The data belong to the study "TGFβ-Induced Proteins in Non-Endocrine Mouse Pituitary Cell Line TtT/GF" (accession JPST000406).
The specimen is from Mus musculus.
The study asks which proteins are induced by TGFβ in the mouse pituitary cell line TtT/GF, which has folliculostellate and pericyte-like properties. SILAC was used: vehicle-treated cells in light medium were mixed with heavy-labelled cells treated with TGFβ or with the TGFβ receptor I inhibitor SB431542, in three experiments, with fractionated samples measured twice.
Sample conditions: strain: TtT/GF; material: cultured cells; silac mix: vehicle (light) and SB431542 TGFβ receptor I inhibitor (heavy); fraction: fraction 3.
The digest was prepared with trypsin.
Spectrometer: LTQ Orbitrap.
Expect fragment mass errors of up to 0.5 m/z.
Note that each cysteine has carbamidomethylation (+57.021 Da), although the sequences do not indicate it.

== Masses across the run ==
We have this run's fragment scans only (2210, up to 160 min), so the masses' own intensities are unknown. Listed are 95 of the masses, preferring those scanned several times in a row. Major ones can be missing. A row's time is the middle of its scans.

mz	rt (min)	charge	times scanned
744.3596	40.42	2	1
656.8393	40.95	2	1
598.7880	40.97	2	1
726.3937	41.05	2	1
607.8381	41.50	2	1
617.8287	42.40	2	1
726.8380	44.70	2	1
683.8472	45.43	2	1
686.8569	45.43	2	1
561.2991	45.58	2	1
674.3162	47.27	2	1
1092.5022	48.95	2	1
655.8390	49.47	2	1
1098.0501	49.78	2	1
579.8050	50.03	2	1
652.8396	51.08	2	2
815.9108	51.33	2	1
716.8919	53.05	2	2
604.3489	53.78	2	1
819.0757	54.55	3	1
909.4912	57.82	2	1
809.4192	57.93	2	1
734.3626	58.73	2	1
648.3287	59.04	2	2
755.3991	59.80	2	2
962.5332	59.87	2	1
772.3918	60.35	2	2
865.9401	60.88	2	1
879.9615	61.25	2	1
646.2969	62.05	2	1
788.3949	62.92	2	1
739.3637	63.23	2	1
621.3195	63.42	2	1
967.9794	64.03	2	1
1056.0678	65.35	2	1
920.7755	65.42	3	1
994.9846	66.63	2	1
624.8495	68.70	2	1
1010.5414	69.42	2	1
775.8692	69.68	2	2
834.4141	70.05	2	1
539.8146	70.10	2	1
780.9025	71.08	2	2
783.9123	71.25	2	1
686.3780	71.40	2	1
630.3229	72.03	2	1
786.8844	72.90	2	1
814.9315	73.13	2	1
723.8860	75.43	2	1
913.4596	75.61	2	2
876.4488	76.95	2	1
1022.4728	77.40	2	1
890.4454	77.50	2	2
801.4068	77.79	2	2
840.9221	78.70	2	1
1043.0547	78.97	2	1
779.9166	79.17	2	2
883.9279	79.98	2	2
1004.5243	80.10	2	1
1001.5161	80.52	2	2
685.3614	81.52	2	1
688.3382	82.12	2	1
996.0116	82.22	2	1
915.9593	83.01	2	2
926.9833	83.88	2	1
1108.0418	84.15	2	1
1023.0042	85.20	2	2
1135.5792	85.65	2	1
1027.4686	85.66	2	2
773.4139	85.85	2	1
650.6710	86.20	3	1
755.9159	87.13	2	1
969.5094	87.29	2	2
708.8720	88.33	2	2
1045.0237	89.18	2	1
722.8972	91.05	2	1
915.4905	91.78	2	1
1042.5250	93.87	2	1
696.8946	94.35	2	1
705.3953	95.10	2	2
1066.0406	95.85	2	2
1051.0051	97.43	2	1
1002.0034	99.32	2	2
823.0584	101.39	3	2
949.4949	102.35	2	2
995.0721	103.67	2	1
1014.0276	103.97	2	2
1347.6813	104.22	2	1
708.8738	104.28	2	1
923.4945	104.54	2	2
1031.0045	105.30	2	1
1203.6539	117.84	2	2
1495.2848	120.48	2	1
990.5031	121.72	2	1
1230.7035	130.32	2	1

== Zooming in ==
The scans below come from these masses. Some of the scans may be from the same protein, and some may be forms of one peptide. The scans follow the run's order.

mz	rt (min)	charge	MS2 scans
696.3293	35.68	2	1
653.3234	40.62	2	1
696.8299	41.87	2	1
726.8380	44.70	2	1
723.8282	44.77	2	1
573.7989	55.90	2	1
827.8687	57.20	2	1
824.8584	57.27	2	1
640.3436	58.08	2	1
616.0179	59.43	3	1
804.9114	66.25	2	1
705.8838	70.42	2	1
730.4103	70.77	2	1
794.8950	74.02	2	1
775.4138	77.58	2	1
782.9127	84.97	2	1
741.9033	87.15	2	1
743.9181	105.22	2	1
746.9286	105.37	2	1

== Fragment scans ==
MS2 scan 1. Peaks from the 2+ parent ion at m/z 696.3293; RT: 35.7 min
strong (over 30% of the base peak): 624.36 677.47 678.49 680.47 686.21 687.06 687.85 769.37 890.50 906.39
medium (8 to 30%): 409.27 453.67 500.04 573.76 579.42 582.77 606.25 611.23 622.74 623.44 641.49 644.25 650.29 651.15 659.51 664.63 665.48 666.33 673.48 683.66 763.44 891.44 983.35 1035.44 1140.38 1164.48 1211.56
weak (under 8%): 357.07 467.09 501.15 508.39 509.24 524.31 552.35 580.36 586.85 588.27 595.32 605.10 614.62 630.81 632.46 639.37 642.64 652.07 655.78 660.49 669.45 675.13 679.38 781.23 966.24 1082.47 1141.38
Proposed peptide: NIEEHASSDVER(+6.02)
Estimated confidence: 99%
Source protein: Ras-related protein Rab-8B (Rab8b, P61028)
Identified fragments:
b3 357.07
y3 409.27
y8(2+) 453.67
y4 524.31
y10-H2O(2+) 573.76
y10(2+) 582.77
a5 595.32
b5-H2O 605.10
b5-NH3 606.25
y5 611.23
y11(2+) 639.37
precursor-H2O(2+) 687.06
y7 769.37
b7 781.23
y8 906.39
b9 983.35
y9 1035.44
b10 1082.47
y10 1164.48
b11 1211.56

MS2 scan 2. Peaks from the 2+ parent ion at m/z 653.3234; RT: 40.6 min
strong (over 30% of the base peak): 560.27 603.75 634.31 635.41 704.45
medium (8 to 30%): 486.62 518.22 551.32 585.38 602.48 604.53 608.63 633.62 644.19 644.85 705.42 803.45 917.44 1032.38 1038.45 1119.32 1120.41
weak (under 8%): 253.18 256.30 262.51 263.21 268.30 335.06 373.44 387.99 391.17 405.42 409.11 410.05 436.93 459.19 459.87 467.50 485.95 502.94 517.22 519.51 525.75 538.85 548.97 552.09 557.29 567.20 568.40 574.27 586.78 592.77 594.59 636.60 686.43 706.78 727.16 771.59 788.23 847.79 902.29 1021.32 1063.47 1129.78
Proposed peptide: VSSDNVADLHDK(+6.02)
Estimated confidence: 99%
Source protein: Proteasome subunit beta type-5 (Psmb5, O55234)
Identified fragments:
y2 268.30
y4 518.22
y10-H2O(2+) 551.32
y10(2+) 560.27
a6 574.27
b6-NH3 585.38
b6 602.48
y11(2+) 603.75
precursor-H2O(2+) 644.19
y6-H2O 686.43
y6 704.45
y6 isotope 705.42
b8 788.23
y7 803.45
y8 917.44
y9 1032.38
b10 1038.45
y10 1119.32

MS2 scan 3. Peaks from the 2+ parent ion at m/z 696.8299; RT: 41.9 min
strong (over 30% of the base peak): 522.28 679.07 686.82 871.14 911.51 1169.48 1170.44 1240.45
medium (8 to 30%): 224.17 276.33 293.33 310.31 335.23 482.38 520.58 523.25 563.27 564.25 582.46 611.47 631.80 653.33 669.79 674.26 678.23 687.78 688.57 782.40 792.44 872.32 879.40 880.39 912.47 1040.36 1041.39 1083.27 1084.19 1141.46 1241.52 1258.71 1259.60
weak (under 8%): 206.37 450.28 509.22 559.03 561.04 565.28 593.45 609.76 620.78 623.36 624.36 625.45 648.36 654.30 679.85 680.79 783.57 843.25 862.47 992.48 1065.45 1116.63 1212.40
Proposed peptide: FR(+6.02)PDMEEEEAK(+6.02)
Estimated confidence: 99%
Source protein: Proteasome subunit beta type-7 (Psmb7, P70195)
Identified fragments:
y2-H2O 206.37
y2 224.17
b2-NH3 293.33
b2 310.31
y3-H2O 335.23
y4 482.38
b4 522.28
b4 isotope 523.25
y5-H2O 593.45
y5 611.47
b10(2+) 620.78
y10(2+) 623.36
b5 653.33
b5 isotope 654.30
b6 782.40
b6 isotope 783.57
y7 871.14
y7 isotope 872.32
b7 911.51
b7 isotope 912.47
b8 1040.36
b8 isotope 1041.39
y9-H2O 1065.45
y9 1083.27
y9 isotope 1084.19
a9 1141.46
b9 1169.48
b9 isotope 1170.44
b10 1240.45
b10 isotope 1241.52

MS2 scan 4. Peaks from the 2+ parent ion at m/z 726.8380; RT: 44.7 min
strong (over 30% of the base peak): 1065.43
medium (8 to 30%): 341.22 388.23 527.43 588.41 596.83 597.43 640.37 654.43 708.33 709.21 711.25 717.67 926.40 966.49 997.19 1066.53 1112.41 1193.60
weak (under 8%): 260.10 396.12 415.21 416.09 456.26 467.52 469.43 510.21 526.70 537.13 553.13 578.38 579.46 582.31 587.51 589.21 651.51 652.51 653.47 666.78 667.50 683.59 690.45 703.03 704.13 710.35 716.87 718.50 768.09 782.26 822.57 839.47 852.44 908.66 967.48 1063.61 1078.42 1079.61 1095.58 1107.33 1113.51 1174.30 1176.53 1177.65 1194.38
Proposed peptide: MQQPEQALADCR(+6.02)
Estimated confidence: 99%
Source protein: E3 ubiquitin-protein ligase CHIP (Stub1, Q9WUD1)
Identified fragments:
b2 260.10
y2 341.22
b3 388.23
y3 456.26
y4-NH3 510.21
y4 527.43
y10-H2O(2+) 588.41
y10(2+) or b5-NH3 597.43
y5 640.37
y6 711.25
precursor-H2O(2+) 717.67
y7 839.47
b8 926.40
y9 1065.43
y9 isotope 1066.53
b10-NH3 1095.58
b10 1112.41
b10 isotope 1113.51
y10-NH3 1176.53
y10-NH3 isotope 1177.65
y10 1193.60

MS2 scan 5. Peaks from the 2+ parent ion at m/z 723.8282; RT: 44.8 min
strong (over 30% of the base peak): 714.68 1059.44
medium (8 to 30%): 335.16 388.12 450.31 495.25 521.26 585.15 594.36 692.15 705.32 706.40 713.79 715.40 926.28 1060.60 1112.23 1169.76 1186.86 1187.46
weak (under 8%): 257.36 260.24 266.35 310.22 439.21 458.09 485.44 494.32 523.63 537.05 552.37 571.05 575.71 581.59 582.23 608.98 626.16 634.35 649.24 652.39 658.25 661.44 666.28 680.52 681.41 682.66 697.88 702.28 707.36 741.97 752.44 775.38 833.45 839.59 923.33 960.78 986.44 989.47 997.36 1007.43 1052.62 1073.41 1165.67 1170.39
Against scan 4, this peptide measures about 6.02 Da lighter. Recurring here: scan 4's b2, b3 and b8. Shifted by that mass: scan 4's y2 to 335.16, y3 to 450.31, y4 to 521.26, y5 to 634.35, y6 to 705.32.
Proposed peptide: MQQPEQALADCR
Estimated confidence: 99%
Source protein: E3 ubiquitin-protein ligase CHIP (Stub1, Q9WUD1)
Identified fragments:
b2 260.24
y2 335.16
b3 388.12
y3 450.31
y4 521.26
y10(2+) 594.36
y5 634.35
y6 705.32
precursor-H2O(2+) 714.68
y7 833.45
b8 926.28
b9 997.36
y9 1059.44
y9 isotope 1060.60
y10 1187.46

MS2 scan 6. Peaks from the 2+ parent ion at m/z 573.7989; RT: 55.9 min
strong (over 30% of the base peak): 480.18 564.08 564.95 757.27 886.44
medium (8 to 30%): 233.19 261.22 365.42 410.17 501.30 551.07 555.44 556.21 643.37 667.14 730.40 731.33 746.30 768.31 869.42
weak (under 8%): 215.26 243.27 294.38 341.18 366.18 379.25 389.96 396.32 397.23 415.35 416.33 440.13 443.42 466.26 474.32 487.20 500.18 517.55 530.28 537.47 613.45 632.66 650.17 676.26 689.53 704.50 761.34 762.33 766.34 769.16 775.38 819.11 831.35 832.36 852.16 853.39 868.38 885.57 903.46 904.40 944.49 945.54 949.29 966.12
Proposed peptide: FLENYDAIR(+6.02)
Estimated confidence: 99%
Source protein: Ubiquitin carboxyl-terminal hydrolase isozyme L3 (Uchl3, Q9JKB1)
Identified fragments:
a2 233.19
b2-H2O 243.27
b2 261.22
y2 294.38
y3 365.42
y4 480.18
b4-NH3 487.20
precursor-H2O(2+) 564.95
y5 643.37
b5 667.14
y6 757.27
b7 853.39
y7-H2O 868.38
y7-NH3 869.42
y7 886.44

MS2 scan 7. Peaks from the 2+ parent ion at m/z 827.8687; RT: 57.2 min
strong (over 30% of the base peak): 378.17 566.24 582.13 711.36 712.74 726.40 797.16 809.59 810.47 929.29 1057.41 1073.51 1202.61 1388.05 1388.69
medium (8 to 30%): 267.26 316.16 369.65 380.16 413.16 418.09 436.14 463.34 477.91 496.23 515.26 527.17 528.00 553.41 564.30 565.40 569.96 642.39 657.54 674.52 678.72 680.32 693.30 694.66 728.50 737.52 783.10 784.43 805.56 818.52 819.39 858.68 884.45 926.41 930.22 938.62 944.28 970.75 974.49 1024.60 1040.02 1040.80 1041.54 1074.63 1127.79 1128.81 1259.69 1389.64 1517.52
Proposed peptide: HEEMAQAFEEWNK(+6.02)
Estimated confidence: 99%
Source protein: 6-phosphogluconate dehydrogenase, decarboxylating (Pgd, Q9DCD0)
Identified fragments:
y2 or b2 267.26
b3-H2O 378.17
b4 527.17
y4-H2O 564.30
y4 582.13
y5-H2O 693.30
y5 711.36
b6 726.40
b7 797.16
y6 858.68
b8-H2O 926.41
y7 929.29
y7 isotope 930.22
b8 944.28
y8 1057.41
b9 1073.51
b9 isotope 1074.63
y9 1128.81
b10 1202.61
y10 1259.69
y11 1388.69
y11 isotope 1389.64
y12 1517.52

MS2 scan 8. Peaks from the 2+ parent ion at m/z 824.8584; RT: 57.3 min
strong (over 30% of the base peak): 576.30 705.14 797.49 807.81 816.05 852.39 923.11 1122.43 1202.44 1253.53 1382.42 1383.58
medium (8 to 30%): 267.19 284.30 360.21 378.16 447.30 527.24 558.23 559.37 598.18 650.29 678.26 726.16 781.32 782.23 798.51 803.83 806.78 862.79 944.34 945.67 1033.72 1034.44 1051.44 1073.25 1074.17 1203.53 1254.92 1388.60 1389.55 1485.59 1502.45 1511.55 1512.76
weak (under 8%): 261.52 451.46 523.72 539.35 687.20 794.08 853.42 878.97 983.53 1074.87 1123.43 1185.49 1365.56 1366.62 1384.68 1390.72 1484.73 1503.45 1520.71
Relative to scan 7, the neutral mass is about 6.02 Da lighter. The peaks in common include that scan's b4, b6, b7, b8, b9 and b10. Shifted by that mass: that scan's y4 to 576.30, y5 to 705.14, y6 to 852.39, y7 to 923.11, y8 to 1051.44.
Proposed peptide: HEEMAQAFEEWNK
Estimated confidence: 99%
Source protein: 6-phosphogluconate dehydrogenase, decarboxylating (Pgd, Q9DCD0)
Identified fragments:
b2 267.19
b3-H2O 378.16
y3 447.30
b4 527.24
y4-H2O 558.23
y4-H2O isotope 559.37
y4 576.30
b5 598.18
y5-H2O 687.20
y5 705.14
b6 726.16
b7 797.49
b7 isotope 798.51
precursor-H2O(2+) 816.05
y6 852.39
y6 isotope 853.42
y7 923.11
b8 944.34
y8-NH3 1034.44
y8 1051.44
b9 1073.25
b9 isotope 1074.17
y9 1122.43
y9 isotope 1123.43
b10-NH3 1185.49
b10 1202.44
b10 isotope 1203.53
y10 1253.53
y11-NH3 1365.56
y11 1382.42
y11 isotope 1383.58
b11 1388.60
b11 isotope 1389.55
b12-H2O 1484.73
b12-NH3 1485.59
b12 1502.45
b12 isotope 1503.45
y12 1511.55

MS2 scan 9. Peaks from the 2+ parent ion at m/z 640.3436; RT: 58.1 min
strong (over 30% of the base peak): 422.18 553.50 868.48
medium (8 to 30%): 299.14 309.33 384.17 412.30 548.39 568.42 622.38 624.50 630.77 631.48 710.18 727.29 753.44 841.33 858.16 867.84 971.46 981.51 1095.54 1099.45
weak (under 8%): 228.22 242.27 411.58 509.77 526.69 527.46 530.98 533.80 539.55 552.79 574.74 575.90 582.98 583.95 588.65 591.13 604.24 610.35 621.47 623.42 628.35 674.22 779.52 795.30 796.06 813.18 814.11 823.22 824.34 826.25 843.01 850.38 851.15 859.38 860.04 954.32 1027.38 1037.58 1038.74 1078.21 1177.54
Proposed peptide: LANIDEAMLQR(+6.02)
Estimated confidence: 99%
Source protein: Arginine--tRNA ligase, cytoplasmic (Rars1, Q9D0I9)
Identified fragments:
b3 299.14
y2 309.33
a4 384.17
b4 412.30
y3 422.18
b5 527.46
y9(2+) 548.39
y4 553.50
y5 624.50
a6 628.35
precursor-H2O(2+) 631.48
b7-NH3 710.18
b7 727.29
y6 753.44
b8-NH3 841.33
y7-H2O 850.38
b8 858.16
y7 868.48
b9-NH3 954.32
b9 971.46
y8 981.51
y9 1095.54
b10 1099.45

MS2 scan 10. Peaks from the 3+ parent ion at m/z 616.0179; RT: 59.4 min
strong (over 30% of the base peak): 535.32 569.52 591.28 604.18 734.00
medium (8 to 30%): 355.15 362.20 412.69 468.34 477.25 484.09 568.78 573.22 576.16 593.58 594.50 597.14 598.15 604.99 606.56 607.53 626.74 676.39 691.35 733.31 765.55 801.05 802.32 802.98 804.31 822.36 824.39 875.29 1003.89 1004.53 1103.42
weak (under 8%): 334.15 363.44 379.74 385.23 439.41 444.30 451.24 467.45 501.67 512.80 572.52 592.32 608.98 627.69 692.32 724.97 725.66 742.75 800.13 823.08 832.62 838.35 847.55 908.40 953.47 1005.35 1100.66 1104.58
Proposed peptide: ELHDVDLAEVK(+6.02)PLVEK(+6.02)
Estimated confidence: 99%
Source protein: Protein NDRG1 (Ndrg1, Q62433)
Identified fragments:
b6(2+) 355.15
b3-H2O 362.20
y9(2+) 512.80
y14(3+) 535.32
y10(2+) 569.52
y5 591.28
y5 isotope 592.32
y11(2+) 626.74
y12(2+) 676.39
b6-H2O 691.35
b6-H2O isotope 692.32
b13(2+) 733.31
y13(2+) 734.00
y14(2+) 802.32
b7-H2O 804.31
b7 822.36
y7 824.39
b15(2+) 847.55
y8 953.47

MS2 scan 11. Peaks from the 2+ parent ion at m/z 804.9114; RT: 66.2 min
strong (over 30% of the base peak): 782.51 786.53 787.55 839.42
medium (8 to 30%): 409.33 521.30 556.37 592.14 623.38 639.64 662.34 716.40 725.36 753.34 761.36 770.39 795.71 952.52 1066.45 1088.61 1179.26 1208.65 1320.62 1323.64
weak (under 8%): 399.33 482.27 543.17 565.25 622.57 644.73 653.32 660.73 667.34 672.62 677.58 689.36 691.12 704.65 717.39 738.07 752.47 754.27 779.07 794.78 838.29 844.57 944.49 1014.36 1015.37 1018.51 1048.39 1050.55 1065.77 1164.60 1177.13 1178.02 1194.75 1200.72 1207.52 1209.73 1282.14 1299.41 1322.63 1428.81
Proposed peptide: WVEQNLGPEFVER(+6.02)
Estimated confidence: 99%
Source protein: 5'(3')-deoxyribonucleotidase, cytosolic type (Nt5c, Q9JM14)
Identified fragments:
y3 409.33
b4 543.17
y4 556.37
y11(2+) 662.34
y5-H2O 667.34
b6-H2O 752.47
b6-NH3 753.34
b6-NH3 isotope 754.27
b6 770.39
y6 782.51
precursor-H2O(2+) 795.71
y7 839.42
y8 952.52
y9 1066.45
y10 1194.75
y11 1323.64
b12 1428.81

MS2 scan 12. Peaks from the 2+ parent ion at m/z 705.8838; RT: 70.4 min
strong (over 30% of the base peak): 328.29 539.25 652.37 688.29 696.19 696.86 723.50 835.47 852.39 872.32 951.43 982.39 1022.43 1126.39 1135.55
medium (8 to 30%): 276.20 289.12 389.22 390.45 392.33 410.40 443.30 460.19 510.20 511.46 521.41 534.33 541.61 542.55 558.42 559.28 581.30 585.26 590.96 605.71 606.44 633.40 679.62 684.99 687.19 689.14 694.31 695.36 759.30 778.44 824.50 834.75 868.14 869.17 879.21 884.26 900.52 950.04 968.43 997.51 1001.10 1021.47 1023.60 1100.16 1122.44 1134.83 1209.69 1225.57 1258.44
Proposed peptide: FQLAVEALEQEK(+6.02)
Estimated confidence: 99%
Source protein: Nestin (Nes, Q6P5H2)
Identified fragments:
b2 276.20
b3 389.22
b4 460.19
y4 539.25
b5 559.28
y5 652.37
b6 688.29
b6 isotope 689.14
precursor-H2O(2+) 696.86
y6 723.50
b7 759.30
y7 852.39
b8 872.32
y8 951.43
y9 1022.43
y9 isotope 1023.60
y10 1135.55
b11 1258.44

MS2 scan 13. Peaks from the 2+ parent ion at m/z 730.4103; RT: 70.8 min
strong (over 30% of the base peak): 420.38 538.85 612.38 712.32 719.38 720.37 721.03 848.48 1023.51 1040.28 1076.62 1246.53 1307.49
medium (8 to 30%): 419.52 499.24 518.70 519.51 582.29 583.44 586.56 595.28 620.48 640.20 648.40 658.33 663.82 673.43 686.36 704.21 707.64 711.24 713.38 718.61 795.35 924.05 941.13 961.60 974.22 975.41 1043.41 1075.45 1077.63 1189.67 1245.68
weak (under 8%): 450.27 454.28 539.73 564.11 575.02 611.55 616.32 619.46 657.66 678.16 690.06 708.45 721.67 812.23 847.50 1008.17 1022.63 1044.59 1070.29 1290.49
Proposed peptide: NVGLDIEAEVPAVK(+6.02)
Estimated confidence: 99%
Source protein: T-complex protein 1 subunit theta (Cct8, P42932)
Identified fragments:
y4 420.38
b5 499.24
y5 519.51
y10(2+) 538.85
b6-NH3 595.28
b6 612.38
y6 648.40
y13(2+) 673.43
y7 719.38
precursor-H2O(2+) 721.03
b8-NH3 795.35
b8 812.23
y8 848.48
y9 961.60
b10-H2O 1022.63
b10-NH3 1023.51
b10 1040.28
y10 1076.62
y10 isotope 1077.63
y11 1189.67
y12 1246.53
b13 1307.49

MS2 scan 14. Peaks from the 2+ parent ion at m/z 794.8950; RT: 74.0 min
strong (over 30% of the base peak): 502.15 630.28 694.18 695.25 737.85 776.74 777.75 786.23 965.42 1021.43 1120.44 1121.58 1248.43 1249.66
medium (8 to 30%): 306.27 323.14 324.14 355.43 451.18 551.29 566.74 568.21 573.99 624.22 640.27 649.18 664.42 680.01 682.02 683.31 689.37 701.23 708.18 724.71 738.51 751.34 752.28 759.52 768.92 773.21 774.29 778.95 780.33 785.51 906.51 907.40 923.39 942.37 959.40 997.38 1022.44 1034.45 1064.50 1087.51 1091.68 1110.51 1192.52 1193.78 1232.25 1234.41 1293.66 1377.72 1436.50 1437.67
Proposed peptide: NPEQVDLYQFMAK(+6.02)
Estimated confidence: 99%
Source protein: Methionine--tRNA ligase, cytoplasmic (Mars1, Q68FL6)
Identified fragments:
b3-H2O 323.14
b4-H2O 451.18
y4 502.15
b5-NH3 551.29
b5 568.21
y5 630.28
b6 683.31
y11(2+) 689.37
y12(2+) 737.85
precursor-H2O(2+) 786.23
y7 906.51
b8-NH3 942.37
b8 959.40
y8 1021.43
y8 isotope 1022.44
b9 1087.51
y9 1120.44
y9 isotope 1121.58
b10 1234.41
y10 1248.43
y11 1377.72
b12 1436.50
b12 isotope 1437.67

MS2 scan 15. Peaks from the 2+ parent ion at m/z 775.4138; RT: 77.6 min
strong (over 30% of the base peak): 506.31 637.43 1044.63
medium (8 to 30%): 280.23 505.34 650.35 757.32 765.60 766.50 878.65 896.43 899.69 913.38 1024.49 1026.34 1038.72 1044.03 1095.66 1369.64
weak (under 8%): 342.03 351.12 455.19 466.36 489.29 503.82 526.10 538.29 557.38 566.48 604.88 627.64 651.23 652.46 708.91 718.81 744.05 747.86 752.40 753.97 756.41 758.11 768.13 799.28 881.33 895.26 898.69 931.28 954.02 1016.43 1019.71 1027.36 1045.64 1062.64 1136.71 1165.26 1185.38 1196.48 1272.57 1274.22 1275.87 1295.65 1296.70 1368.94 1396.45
Proposed peptide: LDLIAQQMMPEVR(+6.02)
Estimated confidence: 99%
Source protein: V-type proton ATPase subunit E 1 (Atp6v1e1, P50518)
Identified fragments:
y2 280.23
b3 342.03
b4 455.19
y4-NH3 489.29
y4 506.31
y10(2+) 604.88
y5 637.43
b7-NH3 765.60
y7 896.43
b8 913.38
y8 1024.49
b9-H2O 1026.34
b9 1044.63
b9 isotope 1045.64
y9 1095.66
b12 1369.64

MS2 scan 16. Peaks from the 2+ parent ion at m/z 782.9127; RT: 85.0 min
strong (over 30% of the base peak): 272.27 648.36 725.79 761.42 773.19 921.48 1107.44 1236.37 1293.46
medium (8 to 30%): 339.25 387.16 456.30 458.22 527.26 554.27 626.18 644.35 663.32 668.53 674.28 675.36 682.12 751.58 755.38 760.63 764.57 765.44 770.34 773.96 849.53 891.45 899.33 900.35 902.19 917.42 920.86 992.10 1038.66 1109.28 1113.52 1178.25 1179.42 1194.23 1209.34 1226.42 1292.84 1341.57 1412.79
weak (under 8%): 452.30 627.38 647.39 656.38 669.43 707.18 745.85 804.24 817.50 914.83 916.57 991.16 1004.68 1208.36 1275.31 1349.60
Proposed peptide: NTLEWCLPVIDAK(+6.02)
Estimated confidence: 99%
Source protein: Coatomer subunit delta (Arcn1, Q5XJY5)
Identified fragments:
y3 339.25
y4 452.30
b4 458.22
y9(2+) 554.27
b5-H2O 626.18
b5 644.35
y6 648.36
y11(2+) 675.36
y12(2+) 725.79
y7 761.42
b6 804.24
b7-H2O 899.33
b7-NH3 900.35
b7 917.42
y8 921.48
y9 1107.44
b9 1113.52
b10 1226.42
b11 1341.57
y11 1349.60

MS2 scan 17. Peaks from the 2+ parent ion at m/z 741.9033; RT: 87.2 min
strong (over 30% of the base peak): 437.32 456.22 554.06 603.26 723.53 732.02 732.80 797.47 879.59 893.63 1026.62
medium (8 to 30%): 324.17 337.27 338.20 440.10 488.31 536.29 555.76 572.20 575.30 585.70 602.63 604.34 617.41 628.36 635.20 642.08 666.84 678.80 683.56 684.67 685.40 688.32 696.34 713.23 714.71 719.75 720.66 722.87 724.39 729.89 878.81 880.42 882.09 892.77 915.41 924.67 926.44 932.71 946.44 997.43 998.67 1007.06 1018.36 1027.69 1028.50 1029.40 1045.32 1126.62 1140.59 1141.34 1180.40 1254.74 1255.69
Proposed peptide: EPESFPFVILGNK(+6.02)
Estimated confidence: 55%
Source protein: Ras-related protein Rab-9A (Rab9a, Q9R0M6), if the peptide is right
Identified fragments:
y3 324.17
b3-H2O 338.20
y4 437.32
b5-H2O 572.20
y8 893.63
b8-H2O 915.41

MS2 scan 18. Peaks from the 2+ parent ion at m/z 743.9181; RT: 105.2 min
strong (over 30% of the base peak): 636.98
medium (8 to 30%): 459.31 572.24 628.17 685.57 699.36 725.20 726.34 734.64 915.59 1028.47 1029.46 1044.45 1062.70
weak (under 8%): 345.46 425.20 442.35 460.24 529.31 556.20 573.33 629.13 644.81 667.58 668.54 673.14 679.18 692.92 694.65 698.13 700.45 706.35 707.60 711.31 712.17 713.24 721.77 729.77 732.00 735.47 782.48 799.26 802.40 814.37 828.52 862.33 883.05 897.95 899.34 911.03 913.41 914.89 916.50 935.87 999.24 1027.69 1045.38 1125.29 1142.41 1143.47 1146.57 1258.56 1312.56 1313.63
Proposed peptide: VDPLFTELLNGIR
Estimated confidence: 99%
Source protein: Stalled ribosome sensor GCN1 (Gcn1, E9PVA8)
Identified fragments:
b4 425.20
y4 459.31
y4 isotope 460.24
b5 or y5 572.24
y11(2+) 636.98
y6 or y12-H2O(2+) 685.57
precursor-H2O(2+) 734.64
b7 802.40
y7 814.37
y8 or b8 915.59
b9 1028.47
b9 isotope 1029.46
y9-H2O 1044.45
y9-H2O isotope 1045.38
y9 1062.70
b12 1312.56
b12 isotope 1313.63

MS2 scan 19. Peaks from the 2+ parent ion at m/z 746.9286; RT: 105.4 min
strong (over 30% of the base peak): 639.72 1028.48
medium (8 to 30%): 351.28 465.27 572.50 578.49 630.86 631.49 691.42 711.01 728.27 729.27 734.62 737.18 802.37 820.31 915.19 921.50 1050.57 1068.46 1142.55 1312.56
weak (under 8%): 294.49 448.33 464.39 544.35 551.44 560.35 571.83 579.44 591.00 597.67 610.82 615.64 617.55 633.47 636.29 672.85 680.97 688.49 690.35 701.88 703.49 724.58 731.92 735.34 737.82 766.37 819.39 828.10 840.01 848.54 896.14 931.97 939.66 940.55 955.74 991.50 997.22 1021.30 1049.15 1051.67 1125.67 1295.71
Against scan 18, the neutral mass is about 6.02 Da heavier. Shared peaks include scan 18's b7, b9 and b12. Shifted by that mass, divided by the ion's charge: scan 18's y4 to 465.27, y7 to 820.31, y9 to 1068.46, y11(2+) to 639.72.
Proposed peptide: VDPLFTELLNGIR(+6.02)
Estimated confidence: 99%
Source protein: Stalled ribosome sensor GCN1 (Gcn1, E9PVA8)
Identified fragments:
y3 351.28
y4-NH3 448.33
y4 465.27
a5 544.35
y5-H2O 560.35
b5 572.50
y5 578.49
y5 isotope 579.44
y11-H2O(2+) 630.86
y11(2+) 639.72
y6 691.42
b7 802.37
y7 820.31
b8 915.19
y8 921.50
b9 1028.48
y9-H2O 1050.57
y9 1068.46
b10-NH3 1125.67
b10 1142.55
b12-NH3 1295.71
b12 1312.56

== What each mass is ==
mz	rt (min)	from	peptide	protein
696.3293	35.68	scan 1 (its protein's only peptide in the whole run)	NIEEHASSDVER(+6.02)	Rab8b (rests on one peptide)
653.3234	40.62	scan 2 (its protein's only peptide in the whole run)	VSSDNVADLHDK(+6.02)	Psmb5 (rests on one peptide)
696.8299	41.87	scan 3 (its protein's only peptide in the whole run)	FR(+6.02)PDMEEEEAK(+6.02)	Psmb7 (rests on one peptide)
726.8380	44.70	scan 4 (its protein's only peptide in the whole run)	MQQPEQALADCR(+6.02)	Stub1 (rests on one peptide)
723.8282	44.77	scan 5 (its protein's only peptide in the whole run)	MQQPEQALADCR	Stub1 (rests on one peptide)
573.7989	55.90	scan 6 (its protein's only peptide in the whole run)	FLENYDAIR(+6.02)	Uchl3 (rests on one peptide)
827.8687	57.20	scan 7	HEEMAQAFEEWNK(+6.02)	Pgd
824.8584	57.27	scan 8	HEEMAQAFEEWNK	Pgd
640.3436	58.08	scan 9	LANIDEAMLQR(+6.02)	Rars1
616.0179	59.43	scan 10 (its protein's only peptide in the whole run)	ELHDVDLAEVK(+6.02)PLVEK(+6.02)	Ndrg1 (rests on one peptide)
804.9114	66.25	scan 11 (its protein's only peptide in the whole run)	WVEQNLGPEFVER(+6.02)	Nt5c (rests on one peptide)
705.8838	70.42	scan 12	FQLAVEALEQEK(+6.02)	Nes
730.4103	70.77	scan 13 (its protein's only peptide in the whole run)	NVGLDIEAEVPAVK(+6.02)	Cct8 (rests on one peptide)
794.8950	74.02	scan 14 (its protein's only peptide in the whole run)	NPEQVDLYQFMAK(+6.02)	Mars1 (rests on one peptide)
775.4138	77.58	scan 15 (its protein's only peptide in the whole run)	LDLIAQQMMPEVR(+6.02)	Atp6v1e1 (rests on one peptide)
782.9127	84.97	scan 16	NTLEWCLPVIDAK(+6.02)	Arcn1
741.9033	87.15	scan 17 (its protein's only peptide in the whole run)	EPESFPFVILGNK(+6.02) (uncertain)	Rab9a, if the peptide is right (rests on one peptide)
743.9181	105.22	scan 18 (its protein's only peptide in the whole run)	VDPLFTELLNGIR	Gcn1 (rests on one peptide)
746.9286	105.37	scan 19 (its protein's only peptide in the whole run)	VDPLFTELLNGIR(+6.02)	Gcn1 (rests on one peptide)